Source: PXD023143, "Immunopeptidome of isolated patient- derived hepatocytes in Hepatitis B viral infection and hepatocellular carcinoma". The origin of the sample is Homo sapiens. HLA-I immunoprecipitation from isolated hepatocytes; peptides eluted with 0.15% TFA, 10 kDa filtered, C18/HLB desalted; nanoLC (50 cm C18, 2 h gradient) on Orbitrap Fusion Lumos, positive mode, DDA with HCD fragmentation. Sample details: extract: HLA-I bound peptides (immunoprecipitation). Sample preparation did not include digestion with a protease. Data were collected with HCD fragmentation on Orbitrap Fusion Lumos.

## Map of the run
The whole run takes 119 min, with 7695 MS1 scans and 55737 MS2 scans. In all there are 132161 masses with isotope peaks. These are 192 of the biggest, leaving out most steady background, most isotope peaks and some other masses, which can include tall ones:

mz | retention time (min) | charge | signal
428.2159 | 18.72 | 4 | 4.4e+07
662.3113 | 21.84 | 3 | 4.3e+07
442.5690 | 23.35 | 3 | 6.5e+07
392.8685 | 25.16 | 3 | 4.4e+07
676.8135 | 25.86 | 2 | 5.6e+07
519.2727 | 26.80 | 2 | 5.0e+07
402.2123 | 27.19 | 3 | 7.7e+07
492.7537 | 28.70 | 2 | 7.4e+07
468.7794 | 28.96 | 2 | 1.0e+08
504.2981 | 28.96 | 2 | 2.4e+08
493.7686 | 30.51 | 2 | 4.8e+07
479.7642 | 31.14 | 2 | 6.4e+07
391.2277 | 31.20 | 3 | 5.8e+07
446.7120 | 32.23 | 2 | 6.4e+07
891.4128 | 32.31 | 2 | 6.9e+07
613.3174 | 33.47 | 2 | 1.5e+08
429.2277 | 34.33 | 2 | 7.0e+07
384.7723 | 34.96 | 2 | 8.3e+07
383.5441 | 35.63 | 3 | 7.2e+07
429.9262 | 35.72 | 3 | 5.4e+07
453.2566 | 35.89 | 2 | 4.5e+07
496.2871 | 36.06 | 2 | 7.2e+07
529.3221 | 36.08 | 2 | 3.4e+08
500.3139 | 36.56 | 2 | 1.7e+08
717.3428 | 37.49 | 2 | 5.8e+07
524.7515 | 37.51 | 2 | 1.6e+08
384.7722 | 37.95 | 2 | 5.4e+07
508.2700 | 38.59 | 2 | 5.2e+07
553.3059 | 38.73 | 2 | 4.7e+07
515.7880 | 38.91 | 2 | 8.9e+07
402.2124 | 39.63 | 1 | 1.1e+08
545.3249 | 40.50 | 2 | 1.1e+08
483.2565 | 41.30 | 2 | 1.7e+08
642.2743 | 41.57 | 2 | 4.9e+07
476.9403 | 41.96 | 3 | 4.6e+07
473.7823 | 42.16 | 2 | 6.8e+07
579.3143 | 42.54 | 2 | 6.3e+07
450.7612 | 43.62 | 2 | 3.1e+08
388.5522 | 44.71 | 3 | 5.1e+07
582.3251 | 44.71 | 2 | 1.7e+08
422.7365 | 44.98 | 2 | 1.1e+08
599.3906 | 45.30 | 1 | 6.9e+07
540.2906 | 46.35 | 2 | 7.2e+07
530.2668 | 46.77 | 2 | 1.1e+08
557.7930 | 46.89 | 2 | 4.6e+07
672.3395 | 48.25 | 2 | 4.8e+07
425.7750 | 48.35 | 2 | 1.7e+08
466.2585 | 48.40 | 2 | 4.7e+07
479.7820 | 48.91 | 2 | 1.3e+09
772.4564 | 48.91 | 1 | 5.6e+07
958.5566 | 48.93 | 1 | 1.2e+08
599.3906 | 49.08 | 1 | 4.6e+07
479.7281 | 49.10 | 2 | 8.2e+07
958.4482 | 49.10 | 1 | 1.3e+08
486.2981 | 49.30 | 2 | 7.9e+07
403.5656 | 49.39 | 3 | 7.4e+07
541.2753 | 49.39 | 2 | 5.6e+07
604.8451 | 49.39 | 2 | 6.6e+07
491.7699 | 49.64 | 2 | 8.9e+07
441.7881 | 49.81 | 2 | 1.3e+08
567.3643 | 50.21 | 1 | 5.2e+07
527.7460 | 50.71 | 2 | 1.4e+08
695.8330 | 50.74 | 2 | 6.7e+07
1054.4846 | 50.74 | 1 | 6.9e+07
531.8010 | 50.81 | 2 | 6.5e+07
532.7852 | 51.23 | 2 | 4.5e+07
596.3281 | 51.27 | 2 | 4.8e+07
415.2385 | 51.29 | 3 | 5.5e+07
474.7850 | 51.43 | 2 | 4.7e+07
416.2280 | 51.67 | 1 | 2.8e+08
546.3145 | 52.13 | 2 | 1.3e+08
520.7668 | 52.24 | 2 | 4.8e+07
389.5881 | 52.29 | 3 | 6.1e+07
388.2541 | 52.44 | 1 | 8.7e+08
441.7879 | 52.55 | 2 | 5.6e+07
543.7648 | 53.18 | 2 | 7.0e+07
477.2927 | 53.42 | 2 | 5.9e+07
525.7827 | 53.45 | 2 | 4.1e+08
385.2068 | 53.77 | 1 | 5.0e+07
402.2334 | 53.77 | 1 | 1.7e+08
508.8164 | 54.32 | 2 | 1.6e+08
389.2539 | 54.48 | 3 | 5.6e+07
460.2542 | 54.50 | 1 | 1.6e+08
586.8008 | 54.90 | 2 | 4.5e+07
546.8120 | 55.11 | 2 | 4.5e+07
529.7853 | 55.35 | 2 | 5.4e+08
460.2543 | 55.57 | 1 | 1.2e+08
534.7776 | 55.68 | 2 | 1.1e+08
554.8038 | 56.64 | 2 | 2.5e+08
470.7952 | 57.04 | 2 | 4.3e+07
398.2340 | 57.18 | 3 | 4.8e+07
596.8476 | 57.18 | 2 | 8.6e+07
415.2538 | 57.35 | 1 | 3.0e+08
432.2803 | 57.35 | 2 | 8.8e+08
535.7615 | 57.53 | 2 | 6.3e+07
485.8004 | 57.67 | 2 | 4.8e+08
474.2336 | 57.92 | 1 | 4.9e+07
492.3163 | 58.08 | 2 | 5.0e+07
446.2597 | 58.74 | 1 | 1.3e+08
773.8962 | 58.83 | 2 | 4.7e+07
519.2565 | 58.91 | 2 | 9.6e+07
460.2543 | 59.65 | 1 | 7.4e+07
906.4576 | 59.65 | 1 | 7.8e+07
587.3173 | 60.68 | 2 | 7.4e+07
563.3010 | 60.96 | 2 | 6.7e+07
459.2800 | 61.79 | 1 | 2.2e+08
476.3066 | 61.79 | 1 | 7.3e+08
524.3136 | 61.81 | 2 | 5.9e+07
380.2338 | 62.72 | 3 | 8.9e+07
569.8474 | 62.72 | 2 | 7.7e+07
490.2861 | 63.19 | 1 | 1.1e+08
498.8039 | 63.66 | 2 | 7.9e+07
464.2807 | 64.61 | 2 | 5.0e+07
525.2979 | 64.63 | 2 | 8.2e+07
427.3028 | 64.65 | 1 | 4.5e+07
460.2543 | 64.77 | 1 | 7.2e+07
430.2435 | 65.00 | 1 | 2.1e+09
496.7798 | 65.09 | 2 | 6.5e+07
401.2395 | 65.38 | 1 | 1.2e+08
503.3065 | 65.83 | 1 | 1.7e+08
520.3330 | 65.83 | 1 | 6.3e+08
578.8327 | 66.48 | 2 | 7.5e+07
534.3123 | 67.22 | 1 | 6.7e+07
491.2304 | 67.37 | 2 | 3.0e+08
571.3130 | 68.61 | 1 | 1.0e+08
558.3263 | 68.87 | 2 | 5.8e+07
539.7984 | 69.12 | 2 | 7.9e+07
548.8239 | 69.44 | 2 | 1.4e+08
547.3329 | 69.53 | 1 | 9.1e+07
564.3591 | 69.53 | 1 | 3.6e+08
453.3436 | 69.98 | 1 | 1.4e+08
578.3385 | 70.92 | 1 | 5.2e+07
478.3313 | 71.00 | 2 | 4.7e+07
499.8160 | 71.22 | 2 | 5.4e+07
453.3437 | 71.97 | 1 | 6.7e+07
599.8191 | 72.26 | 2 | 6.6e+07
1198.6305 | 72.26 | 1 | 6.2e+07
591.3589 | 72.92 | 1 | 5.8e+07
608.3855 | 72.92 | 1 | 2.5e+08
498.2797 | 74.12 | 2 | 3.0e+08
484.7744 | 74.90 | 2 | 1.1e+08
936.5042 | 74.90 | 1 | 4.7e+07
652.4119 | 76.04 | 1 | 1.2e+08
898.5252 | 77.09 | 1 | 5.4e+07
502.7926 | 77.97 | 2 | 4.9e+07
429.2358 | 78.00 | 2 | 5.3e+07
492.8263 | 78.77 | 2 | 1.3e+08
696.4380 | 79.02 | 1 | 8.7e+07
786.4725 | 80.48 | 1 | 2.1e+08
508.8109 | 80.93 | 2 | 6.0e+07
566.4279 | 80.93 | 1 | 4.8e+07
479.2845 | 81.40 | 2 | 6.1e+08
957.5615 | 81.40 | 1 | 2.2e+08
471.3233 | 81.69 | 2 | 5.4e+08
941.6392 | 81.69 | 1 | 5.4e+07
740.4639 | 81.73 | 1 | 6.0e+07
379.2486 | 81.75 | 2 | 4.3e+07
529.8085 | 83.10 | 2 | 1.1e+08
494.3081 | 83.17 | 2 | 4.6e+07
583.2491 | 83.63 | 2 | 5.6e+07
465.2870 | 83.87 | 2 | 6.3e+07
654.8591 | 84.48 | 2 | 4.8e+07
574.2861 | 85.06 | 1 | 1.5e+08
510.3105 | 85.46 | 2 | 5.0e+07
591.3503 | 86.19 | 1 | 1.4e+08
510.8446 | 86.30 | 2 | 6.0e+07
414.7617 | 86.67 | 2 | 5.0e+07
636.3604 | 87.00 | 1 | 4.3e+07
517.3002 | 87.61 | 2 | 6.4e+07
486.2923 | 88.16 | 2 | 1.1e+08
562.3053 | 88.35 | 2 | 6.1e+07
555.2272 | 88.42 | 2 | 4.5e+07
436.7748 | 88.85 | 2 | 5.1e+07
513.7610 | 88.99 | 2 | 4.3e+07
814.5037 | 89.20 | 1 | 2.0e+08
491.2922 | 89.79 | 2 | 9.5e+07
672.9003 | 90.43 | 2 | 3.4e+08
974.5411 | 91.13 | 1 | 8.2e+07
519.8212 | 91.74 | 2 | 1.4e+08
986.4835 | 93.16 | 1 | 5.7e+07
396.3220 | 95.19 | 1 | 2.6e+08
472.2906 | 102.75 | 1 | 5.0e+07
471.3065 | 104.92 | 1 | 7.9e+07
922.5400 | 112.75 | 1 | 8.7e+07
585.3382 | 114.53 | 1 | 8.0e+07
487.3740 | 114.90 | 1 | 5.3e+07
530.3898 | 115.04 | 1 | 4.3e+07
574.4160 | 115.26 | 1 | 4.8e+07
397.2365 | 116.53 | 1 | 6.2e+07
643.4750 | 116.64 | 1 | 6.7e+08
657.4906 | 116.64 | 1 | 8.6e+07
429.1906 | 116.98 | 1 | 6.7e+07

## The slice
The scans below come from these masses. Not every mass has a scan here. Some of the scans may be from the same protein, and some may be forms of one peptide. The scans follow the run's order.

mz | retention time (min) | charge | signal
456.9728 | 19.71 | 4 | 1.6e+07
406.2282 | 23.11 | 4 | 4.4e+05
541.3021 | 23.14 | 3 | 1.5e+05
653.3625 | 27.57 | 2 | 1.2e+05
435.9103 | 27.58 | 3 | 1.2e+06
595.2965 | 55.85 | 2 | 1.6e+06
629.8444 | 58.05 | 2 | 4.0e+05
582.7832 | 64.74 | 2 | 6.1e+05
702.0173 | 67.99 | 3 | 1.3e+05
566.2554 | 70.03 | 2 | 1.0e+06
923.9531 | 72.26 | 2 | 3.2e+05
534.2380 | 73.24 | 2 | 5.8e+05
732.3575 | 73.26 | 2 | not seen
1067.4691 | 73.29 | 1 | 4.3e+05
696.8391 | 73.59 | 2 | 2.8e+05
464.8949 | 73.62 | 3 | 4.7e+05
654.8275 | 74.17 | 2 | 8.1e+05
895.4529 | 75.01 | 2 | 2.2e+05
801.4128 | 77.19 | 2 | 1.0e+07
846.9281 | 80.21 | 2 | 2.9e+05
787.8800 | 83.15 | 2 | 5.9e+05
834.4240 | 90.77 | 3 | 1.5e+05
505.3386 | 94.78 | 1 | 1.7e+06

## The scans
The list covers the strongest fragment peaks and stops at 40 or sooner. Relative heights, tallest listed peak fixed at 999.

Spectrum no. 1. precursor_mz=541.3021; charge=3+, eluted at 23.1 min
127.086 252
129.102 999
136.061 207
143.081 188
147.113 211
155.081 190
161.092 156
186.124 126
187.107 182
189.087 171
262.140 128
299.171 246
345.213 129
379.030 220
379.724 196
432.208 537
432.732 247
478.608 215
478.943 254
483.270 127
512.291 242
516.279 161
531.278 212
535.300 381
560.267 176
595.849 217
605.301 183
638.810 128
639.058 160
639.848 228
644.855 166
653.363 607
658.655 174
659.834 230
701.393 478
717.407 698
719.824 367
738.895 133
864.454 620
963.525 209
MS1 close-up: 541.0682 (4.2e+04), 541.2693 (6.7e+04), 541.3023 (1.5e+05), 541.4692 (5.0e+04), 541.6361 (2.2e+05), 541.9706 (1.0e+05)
Fragment annotation: 129.102 y1-H2O, 147.113 y1, 161.092 a2, 186.124 int GK, 189.087 b2, 299.171 b3-H2O, 345.213 y3, 379.724 b7^2+, 432.208 b4, 432.732 y8^2+, 478.608 y13^3+, 478.943 y13^3+ iso1, 512.291 y14^3+, 516.279 y5, 531.278 b5, 535.300 parent-H2O^3+, 595.849 y11^2+, 653.363 y12^2+, 701.393 y7, 717.407 y13^2+, 864.454 y8, 963.525 y9
Plausible peptides:
#1 STKDVKVYGKGNPTK: 0.99
Protein: Carbamoyl-phosphate synthase [ammonia], mitochondrial (CPS1, P31327)

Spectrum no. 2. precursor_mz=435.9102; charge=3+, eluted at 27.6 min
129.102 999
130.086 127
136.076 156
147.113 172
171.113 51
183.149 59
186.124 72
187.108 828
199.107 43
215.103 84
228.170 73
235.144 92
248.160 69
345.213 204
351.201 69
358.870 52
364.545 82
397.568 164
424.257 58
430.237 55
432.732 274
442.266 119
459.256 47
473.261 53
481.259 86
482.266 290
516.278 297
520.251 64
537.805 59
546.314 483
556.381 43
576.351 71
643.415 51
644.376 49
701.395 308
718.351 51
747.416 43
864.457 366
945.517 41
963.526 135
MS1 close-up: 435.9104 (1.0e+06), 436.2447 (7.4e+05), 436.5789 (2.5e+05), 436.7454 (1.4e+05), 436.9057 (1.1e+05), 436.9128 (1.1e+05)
Against scan 1, the neutral mass is about 316.18 Da lighter. The peaks in common include that scan's y1, y3, y5, y7, y8, y8^2+ and y9. Shifted by that mass: that scan's b5 to 215.103 (b2 here).
Fragment annotation: 129.102 y1-H2O, 130.086 y1-NH3, 136.076 immonium Y, 147.113 y1, 171.113 int PT-CO, 186.124 int GK, 187.108 a2, 199.107 int PT, 215.103 b2, 228.170 int VK, 248.160 y2, 345.213 y3, 351.201 y7^2+, 364.545 y10^3+, 397.568 y11^3+, 424.257 b4-H2O, 430.237 parent-NH3^3+, 432.732 y8^2+, 442.266 b4, 459.256 y4, 473.261 y9-H2O^2+, 481.259 b9^2+, 482.266 y9^2+, 516.278 y5, 537.805 y10-NH3^2+, 546.314 y10^2+, 644.376 y6, 701.395 y7, 864.457 y8, 945.517 y9-H2O, 963.526 y9
Plausible peptides:
#1 DVKVYGKGNPTK: 0.99
Protein: Carbamoyl-phosphate synthase [ammonia], mitochondrial (CPS1, P31327)

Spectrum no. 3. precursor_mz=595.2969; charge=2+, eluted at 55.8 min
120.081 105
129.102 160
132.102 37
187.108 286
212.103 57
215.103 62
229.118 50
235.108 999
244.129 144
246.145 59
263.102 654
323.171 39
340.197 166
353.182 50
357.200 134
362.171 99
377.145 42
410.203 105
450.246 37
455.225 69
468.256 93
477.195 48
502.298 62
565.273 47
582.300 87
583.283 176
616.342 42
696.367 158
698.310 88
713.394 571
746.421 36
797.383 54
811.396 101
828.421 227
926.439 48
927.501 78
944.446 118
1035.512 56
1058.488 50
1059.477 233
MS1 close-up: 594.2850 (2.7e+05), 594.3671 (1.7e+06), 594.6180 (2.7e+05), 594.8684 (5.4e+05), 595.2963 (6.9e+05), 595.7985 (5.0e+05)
Fragment annotation: 120.081 immonium F, 132.102 y1, 187.108 int VD-CO, 212.103 int PN, 215.103 int VD, 229.118 y2-NH3, 235.108 a2, 246.145 y2, 263.102 b2, 340.197 int PNK, 357.200 y6^2+, 362.171 b3, 455.225 int DPNK, 468.256 int PNKQ, 477.195 b4, 502.298 y4, 582.300 int PNKQN, 616.342 y5, 696.367 y6-NH3, 713.394 y6, 811.396 y7-NH3, 828.421 y7, 926.439 b8-H2O, 944.446 b8, 1058.488 b9
Plausible peptides:
#1 DFVDPNKQNL: 0.99
Protein: Carbamoyl-phosphate synthase [ammonia], mitochondrial (CPS1, P31327)

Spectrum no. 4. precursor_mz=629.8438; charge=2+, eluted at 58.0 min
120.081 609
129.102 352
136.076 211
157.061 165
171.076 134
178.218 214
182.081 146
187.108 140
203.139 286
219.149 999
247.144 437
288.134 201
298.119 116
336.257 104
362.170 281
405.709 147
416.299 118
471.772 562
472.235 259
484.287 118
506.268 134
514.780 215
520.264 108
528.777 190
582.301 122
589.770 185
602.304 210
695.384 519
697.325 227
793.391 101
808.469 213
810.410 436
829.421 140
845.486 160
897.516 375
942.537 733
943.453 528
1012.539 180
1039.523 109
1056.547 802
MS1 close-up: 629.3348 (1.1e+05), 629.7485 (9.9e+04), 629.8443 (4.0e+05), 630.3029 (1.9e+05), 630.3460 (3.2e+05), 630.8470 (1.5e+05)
Fragment annotation: 120.081 immonium F, 203.139 y2, 219.149 a2, 247.144 b2, 362.170 b3, 472.235 b8^2+, 484.287 int KQNL, 520.264 b9-NH3^2+, 528.777 b9^2+, 582.301 int PNKQN, 695.384 int PNKQNL, 829.421 b7, 897.516 y8, 1012.539 y9, 1039.523 b9-NH3, 1056.547 b9
Plausible peptides:
#1 FVDPNKQNLIA: 0.99
Protein: Carbamoyl-phosphate synthase [ammonia], mitochondrial (CPS1, P31327)

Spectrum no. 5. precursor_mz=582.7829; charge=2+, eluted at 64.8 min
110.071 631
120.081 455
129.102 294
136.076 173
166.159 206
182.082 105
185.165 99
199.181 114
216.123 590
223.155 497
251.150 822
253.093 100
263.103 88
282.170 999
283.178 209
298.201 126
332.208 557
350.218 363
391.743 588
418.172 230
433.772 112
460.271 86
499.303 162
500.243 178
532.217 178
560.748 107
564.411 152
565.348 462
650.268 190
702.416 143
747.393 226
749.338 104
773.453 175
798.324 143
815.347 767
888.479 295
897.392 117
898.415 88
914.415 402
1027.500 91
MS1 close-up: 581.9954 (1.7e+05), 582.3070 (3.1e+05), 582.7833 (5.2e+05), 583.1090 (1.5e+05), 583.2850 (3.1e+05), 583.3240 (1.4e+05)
Fragment annotation: 110.071 immonium H, 120.081 immonium F, 223.155 a2, 251.150 b2, 253.093 int HD, 263.103 y2-H2O, 332.208 b3-H2O, 350.218 b3, 418.172 y3, 500.243 b8^2+, 532.217 y4, 650.268 int PWNHD, 747.393 b6, 798.324 y6-NH3, 815.347 y6, 897.392 y7-NH3, 914.415 y7, 1027.500 y8
Plausible peptides:
#1 HLVPWNHDF: 0.99
Protein: Carbamoyl-phosphate synthase [ammonia], mitochondrial (CPS1, P31327)

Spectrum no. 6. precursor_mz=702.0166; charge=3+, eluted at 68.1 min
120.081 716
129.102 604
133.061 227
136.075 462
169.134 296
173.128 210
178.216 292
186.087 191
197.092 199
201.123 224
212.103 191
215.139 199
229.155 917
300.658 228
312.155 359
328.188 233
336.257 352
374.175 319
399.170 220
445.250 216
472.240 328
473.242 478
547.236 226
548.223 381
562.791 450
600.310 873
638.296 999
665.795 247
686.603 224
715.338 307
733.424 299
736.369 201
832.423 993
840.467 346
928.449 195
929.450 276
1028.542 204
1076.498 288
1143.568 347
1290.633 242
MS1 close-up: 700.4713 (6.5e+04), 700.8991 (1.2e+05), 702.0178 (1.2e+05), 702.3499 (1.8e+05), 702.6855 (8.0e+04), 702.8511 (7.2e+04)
Fragment annotation: 120.081 immonium F, 133.061 y1, 300.658 y5^2+, 312.155 int PVD, 472.240 y8-H2O^2+, 600.310 y5, 715.338 y6, 832.423 b7, 1028.542 b9, 1076.498 y9, 1143.568 b10, 1290.633 b11
Plausible peptides:
#1 KIEFEGQPVDFVDPNKQN: 0.90
Protein: Carbamoyl-phosphate synthase [ammonia], mitochondrial (CPS1, P31327)

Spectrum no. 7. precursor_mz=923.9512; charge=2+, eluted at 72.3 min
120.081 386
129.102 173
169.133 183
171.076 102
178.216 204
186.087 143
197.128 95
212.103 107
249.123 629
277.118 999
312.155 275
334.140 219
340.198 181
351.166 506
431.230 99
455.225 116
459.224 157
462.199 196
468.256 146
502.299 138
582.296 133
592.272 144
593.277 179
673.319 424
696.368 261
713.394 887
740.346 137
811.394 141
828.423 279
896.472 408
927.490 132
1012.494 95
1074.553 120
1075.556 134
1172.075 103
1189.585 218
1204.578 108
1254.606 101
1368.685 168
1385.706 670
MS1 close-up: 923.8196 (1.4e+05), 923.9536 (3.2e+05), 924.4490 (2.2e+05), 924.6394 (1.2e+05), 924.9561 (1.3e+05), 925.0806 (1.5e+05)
Against scan 3, the neutral mass is about 657.31 Da heavier. Shared peaks include scan 3's y4, y6 and y7.
Fragment annotation: 120.081 immonium F, 169.133 int PV-CO, 186.087 int GQ, 197.128 int PV, 212.103 int PN, 249.123 a2, 277.118 b2, 312.155 int PVD, 334.140 b3, 340.198 int PNK, 455.225 int DPNK, 459.224 int PVDF, 462.199 b4, 468.256 int PNKQ, 502.299 y4, 582.296 int PNKQN, 673.319 int PVDFVD, 696.368 y6-NH3, 713.394 y6, 811.394 y7-NH3, 828.423 y7, 927.490 y8, 1074.553 y9, 1075.556 y9 iso1, 1189.585 y10, 1368.685 y12-NH3, 1385.706 y12
Plausible peptides:
#1 FEGQPVDFVDPNKQNL: 0.99
Protein: Carbamoyl-phosphate synthase [ammonia], mitochondrial (CPS1, P31327)

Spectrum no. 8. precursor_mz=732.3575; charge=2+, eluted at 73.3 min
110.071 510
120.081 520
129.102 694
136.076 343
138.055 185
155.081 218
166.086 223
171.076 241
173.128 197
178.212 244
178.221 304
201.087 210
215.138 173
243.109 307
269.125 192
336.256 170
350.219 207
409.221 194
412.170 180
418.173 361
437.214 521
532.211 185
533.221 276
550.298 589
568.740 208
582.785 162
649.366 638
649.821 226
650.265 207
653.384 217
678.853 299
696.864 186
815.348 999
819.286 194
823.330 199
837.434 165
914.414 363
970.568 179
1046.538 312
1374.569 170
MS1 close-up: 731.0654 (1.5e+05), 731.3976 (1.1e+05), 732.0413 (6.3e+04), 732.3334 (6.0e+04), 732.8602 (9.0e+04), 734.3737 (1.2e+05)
Relative to scan 5, the neutral mass is about 299.15 Da heavier. The peaks in common include scan 5's y3, y4, y6 and y7. Moved by the same mass, divided by the ion's charge: scan 5's b2 to 550.298 (b5 here), b3 to 649.366 (b6 here), b6 to 1046.538 (b9 here), b8^2+ to 649.821 (b11^2+ here).
Fragment annotation: 110.071 immonium H, 120.081 immonium F, 166.086 y1, 201.087 b2, 350.219 int VHL, 409.221 a4, 418.173 y3, 437.214 b4, 532.211 y4, 550.298 b5, 582.785 y9^2+, 649.366 b6, 649.821 b11^2+, 650.265 int PWNHD, 815.348 y6, 914.414 y7, 1046.538 b9
Plausible peptides:
#1 AEVHLVPWNHDF: 0.99
Protein: Carbamoyl-phosphate synthase [ammonia], mitochondrial (CPS1, P31327)

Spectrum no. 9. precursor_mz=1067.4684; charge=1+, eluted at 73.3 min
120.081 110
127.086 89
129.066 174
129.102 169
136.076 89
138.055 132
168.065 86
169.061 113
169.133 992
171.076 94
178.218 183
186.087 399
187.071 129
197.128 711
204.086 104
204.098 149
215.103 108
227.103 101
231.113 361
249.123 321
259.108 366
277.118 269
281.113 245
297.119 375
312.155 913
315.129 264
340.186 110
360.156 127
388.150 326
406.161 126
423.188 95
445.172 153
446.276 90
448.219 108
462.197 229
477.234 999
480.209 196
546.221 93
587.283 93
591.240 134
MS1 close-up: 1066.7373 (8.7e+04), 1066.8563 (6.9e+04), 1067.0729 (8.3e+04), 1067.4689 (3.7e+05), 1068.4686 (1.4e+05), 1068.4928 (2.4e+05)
Fragment annotation: 120.081 immonium F, 249.123 a2, 277.118 b2, 281.113 y2, 297.119 int EGQ-H2O, 312.155 int PVD, 315.129 int EGQ, 406.161 b3, 445.172 b4-H2O, 462.197 int FEGQ, 477.234 y4, 587.283 y5-H2O, 591.240 b5
Plausible peptides:
#1 EFEGQPVDF: 0.98
Protein: Carbamoyl-phosphate synthase [ammonia], mitochondrial (CPS1, P31327)

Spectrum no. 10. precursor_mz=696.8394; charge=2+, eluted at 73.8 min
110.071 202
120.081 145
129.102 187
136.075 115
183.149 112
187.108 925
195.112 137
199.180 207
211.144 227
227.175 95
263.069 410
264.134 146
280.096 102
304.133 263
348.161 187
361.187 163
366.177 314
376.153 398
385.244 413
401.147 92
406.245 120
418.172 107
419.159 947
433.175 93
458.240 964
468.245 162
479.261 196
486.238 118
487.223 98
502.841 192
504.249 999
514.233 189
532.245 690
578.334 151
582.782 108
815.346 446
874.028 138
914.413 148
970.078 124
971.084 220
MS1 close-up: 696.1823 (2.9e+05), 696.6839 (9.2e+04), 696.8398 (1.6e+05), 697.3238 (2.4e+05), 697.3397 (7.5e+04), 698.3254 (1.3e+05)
Relative to scan 8, this peptide measures about 71.04 Da lighter. Recurring here: that scan's y3, y6, y7 and y9^2+. Moved by the same mass: scan 8's b4 to 366.177 (b3 here), b5 to 479.261 (b4 here), b6 to 578.334 (b5 here).
Fragment annotation: 110.071 immonium H, 120.081 immonium F, 366.177 b3, 418.172 y3, 479.261 b4, 578.334 b5, 582.782 y9^2+, 815.346 y6, 914.413 y7
Plausible peptides:
#1 EVHLVPWNHDF: 0.99
Protein: Carbamoyl-phosphate synthase [ammonia], mitochondrial (CPS1, P31327)

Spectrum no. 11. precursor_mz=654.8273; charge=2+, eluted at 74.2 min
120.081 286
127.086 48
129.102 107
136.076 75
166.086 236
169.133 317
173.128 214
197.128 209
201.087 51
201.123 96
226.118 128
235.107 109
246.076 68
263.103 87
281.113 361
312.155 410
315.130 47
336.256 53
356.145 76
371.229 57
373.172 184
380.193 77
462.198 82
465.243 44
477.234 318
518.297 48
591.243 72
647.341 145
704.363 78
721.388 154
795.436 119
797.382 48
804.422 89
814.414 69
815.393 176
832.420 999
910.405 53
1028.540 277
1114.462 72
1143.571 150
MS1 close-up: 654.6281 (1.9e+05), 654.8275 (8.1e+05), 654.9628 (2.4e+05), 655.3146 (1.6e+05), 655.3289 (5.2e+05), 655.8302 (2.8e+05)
Compared with scan 9, this peptide measures about 241.18 Da heavier. Recurring here: scan 9's y2 and y4. Moved by the same mass: scan 9's b2 to 518.297 (b4 here), b3 to 647.341 (b5 here), b5 to 832.420 (b7 here).
Fragment annotation: 120.081 immonium F, 166.086 y1, 169.133 int PV-CO, 197.128 int PV, 226.118 int QP, 263.103 y2-H2O, 281.113 y2, 312.155 int PVD, 315.130 int EGQ, 371.229 b3, 462.198 int FEGQ, 465.243 b8^2+, 477.234 y4, 518.297 b4, 647.341 b5, 704.363 b6, 804.422 a7, 814.414 b7-H2O, 815.393 b7-NH3, 832.420 b7, 1028.540 b9, 1143.571 b10
Plausible peptides:
#1 KIEFEGQPVDF: 0.99
Protein: Carbamoyl-phosphate synthase [ammonia], mitochondrial (CPS1, P31327)

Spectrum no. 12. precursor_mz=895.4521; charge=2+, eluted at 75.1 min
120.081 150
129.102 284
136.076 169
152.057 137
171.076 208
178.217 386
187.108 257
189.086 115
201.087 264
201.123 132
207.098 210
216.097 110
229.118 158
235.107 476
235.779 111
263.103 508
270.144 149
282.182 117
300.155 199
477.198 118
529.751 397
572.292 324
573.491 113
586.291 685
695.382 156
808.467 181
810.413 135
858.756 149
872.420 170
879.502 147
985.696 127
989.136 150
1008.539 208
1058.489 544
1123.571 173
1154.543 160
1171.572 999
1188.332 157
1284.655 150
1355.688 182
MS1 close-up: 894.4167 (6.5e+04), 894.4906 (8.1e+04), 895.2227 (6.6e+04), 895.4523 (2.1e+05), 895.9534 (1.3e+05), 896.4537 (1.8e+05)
Against scan 3, this peptide measures about 600.31 Da heavier. Shared peaks include that scan's b2, b4 and b9.
Fragment annotation: 120.081 immonium F, 187.108 int VS, 189.086 y2-H2O, 201.087 int AE, 201.123 int EV-CO, 207.098 y2, 229.118 int EV, 235.107 a2, 263.103 b2, 300.155 int AEV, 477.198 b4, 529.751 b9^2+, 586.291 b10^2+, 695.382 int PNKQNL, 1058.489 b9, 1154.543 b10-NH3, 1171.572 b10, 1284.655 b11, 1355.688 b12
Plausible peptides:
#1 DFVDPNKQNLIAEVST: 0.90
Protein: Carbamoyl-phosphate synthase [ammonia], mitochondrial (CPS1, P31327)

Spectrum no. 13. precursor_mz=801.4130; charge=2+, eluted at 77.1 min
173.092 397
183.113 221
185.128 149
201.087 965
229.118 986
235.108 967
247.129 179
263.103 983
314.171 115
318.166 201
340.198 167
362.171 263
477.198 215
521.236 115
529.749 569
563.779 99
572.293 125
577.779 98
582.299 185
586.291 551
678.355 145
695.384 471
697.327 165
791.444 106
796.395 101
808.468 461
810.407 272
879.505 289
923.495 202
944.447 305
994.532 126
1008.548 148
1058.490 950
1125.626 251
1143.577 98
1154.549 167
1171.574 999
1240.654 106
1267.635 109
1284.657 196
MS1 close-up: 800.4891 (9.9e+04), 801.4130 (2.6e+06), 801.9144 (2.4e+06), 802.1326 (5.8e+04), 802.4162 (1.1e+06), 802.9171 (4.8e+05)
Against scan 12, the neutral mass is about 188.08 Da lighter. The peaks in common include that scan's b2, b4, b9, b9^2+, b10, b10^2+ and b11.
Fragment annotation: 173.092 int AE-CO, 185.128 int IA, 201.087 int AE, 229.118 y2-H2O, 235.108 a2, 247.129 y2, 263.103 b2, 314.171 int IAE, 318.166 y3, 340.198 int PNK, 362.171 b3, 477.198 b4, 521.236 b9-NH3^2+, 529.749 b9^2+, 577.779 b10-NH3^2+, 582.299 int PNKQN, 586.291 b10^2+, 678.355 b12^2+, 695.384 int PNKQNL, 944.447 b8, 1058.490 b9, 1125.626 y10, 1143.577 a10, 1154.549 b10-NH3, 1171.574 b10, 1240.654 y11, 1267.635 b11-NH3, 1284.657 b11
Plausible peptides:
#1 DFVDPNKQNLIAEV: 0.99
Protein: Carbamoyl-phosphate synthase [ammonia], mitochondrial (CPS1, P31327)

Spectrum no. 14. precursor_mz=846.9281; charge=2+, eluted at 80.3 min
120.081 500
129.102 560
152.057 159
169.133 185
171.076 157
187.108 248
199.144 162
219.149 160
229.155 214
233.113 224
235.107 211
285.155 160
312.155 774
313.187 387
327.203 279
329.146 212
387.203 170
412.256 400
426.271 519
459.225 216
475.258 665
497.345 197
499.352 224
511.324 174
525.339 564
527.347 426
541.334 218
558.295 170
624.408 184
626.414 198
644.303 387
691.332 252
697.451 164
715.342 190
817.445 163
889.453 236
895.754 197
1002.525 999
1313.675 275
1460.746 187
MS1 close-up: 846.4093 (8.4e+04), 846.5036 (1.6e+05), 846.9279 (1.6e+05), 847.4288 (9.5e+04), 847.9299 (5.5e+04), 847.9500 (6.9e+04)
Fragment annotation: 120.081 immonium F, 233.113 y2, 312.155 int PVD, 459.225 int PVDF, 541.334 b5, 558.295 int PVDFV, 691.332 y6, 817.445 b7, 1002.525 b9, 1313.675 b12, 1460.746 b13
Plausible peptides:
#1 LGKIEFEGQPVDFVD: 0.90
Protein: Carbamoyl-phosphate synthase [ammonia], mitochondrial (CPS1, P31327)

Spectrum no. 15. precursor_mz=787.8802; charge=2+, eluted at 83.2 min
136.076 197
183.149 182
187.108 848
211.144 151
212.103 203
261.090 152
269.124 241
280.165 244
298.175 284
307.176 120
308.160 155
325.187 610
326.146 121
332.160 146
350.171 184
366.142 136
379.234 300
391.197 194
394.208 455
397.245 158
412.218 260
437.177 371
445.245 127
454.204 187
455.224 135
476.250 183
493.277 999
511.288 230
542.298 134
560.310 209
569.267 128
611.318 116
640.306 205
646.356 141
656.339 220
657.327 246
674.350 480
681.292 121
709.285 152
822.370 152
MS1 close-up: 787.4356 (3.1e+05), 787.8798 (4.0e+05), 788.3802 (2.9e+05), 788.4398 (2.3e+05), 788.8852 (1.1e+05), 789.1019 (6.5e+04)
Fragment annotation: 136.076 immonium Y, 187.108 y2, 261.090 b2, 455.224 y5, 569.267 y7, 640.306 y8, 681.292 a6, 709.285 b6, 822.370 b7
Plausible peptides:
#1 MEYDGILIAGGPGNPA: 0.90
Protein: Carbamoyl-phosphate synthase [ammonia], mitochondrial (CPS1, P31327)

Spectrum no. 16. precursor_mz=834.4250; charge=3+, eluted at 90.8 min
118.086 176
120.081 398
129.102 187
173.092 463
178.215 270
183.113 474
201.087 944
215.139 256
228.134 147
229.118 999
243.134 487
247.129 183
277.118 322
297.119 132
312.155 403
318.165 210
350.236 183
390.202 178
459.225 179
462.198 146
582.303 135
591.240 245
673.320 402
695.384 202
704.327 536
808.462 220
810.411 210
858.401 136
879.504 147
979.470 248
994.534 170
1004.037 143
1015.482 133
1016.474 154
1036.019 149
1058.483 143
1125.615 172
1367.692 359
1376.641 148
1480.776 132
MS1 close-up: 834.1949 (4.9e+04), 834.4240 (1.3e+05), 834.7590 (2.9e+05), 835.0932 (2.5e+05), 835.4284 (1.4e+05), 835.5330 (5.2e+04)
Relative to scan 13, this peptide measures about 899.44 Da heavier. The peaks in common include scan 13's y2, y3 and y10. Moved by the same mass, divided by the ion's charge: that scan's b4 to 1376.641 (b12 here), b9^2+ to 979.470 (b17^2+ here), b10^2+ to 1036.019 (b18^2+ here).
Fragment annotation: 118.086 y1, 120.081 immonium F, 173.092 int AE-CO, 201.087 int AE, 215.139 a2, 228.134 int NL, 229.118 y2-H2O, 243.134 b2, 247.129 y2, 277.118 int EF, 312.155 int PVD, 318.165 y3, 390.202 b3, 459.225 int PVDF, 462.198 int FEGQ, 582.303 int PNKQN, 673.320 int PVDFVD, 695.384 int PNKQNL, 704.327 b6, 858.401 b15^2+, 979.470 b17^2+, 1015.482 b9, 1036.019 b18^2+, 1125.615 y10, 1376.641 b12
Plausible peptides:
#1 IEFEGQPVDFVDPNKQNLIAEV: 0.99
Protein: Carbamoyl-phosphate synthase [ammonia], mitochondrial (CPS1, P31327)

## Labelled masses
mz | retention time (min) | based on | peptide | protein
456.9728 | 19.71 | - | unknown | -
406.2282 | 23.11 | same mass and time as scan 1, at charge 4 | STKDVKVYGKGNPTK | CPS1
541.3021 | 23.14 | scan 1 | STKDVKVYGKGNPTK | CPS1
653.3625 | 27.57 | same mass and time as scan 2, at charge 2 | DVKVYGKGNPTK | CPS1
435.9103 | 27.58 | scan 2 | DVKVYGKGNPTK | CPS1
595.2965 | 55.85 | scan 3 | DFVDPNKQNL | CPS1
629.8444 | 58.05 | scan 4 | FVDPNKQNLIA | CPS1
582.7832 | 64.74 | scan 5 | HLVPWNHDF | CPS1
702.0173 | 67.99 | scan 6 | KIEFEGQPVDFVDPNKQN | CPS1
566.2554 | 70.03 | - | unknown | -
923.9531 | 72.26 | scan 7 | FEGQPVDFVDPNKQNL | CPS1
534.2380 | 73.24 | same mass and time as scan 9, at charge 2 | EFEGQPVDF | CPS1
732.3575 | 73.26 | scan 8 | AEVHLVPWNHDF | CPS1
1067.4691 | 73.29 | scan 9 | EFEGQPVDF | CPS1
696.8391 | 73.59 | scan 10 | EVHLVPWNHDF | CPS1
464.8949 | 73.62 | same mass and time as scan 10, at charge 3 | EVHLVPWNHDF | CPS1
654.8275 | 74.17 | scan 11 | KIEFEGQPVDF | CPS1
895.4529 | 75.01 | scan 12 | DFVDPNKQNLIAEVST | CPS1
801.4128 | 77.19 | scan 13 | DFVDPNKQNLIAEV | CPS1
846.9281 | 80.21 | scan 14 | LGKIEFEGQPVDFVD | CPS1
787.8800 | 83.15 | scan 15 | MEYDGILIAGGPGNPA | CPS1
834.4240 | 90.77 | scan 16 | IEFEGQPVDFVDPNKQNLIAEV | CPS1
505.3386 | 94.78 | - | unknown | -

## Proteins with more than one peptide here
- Scans 1, 2, 3, 4, 5, 6, 7, 8, 9, 10, 11, 12, 13, 14, 15 and 16: 16 peptides of Carbamoyl-phosphate synthase [ammonia], mitochondrial (CPS1, P31327). These scans cover residues 180-219, 240-251 and 254-269 of its 1500 residues.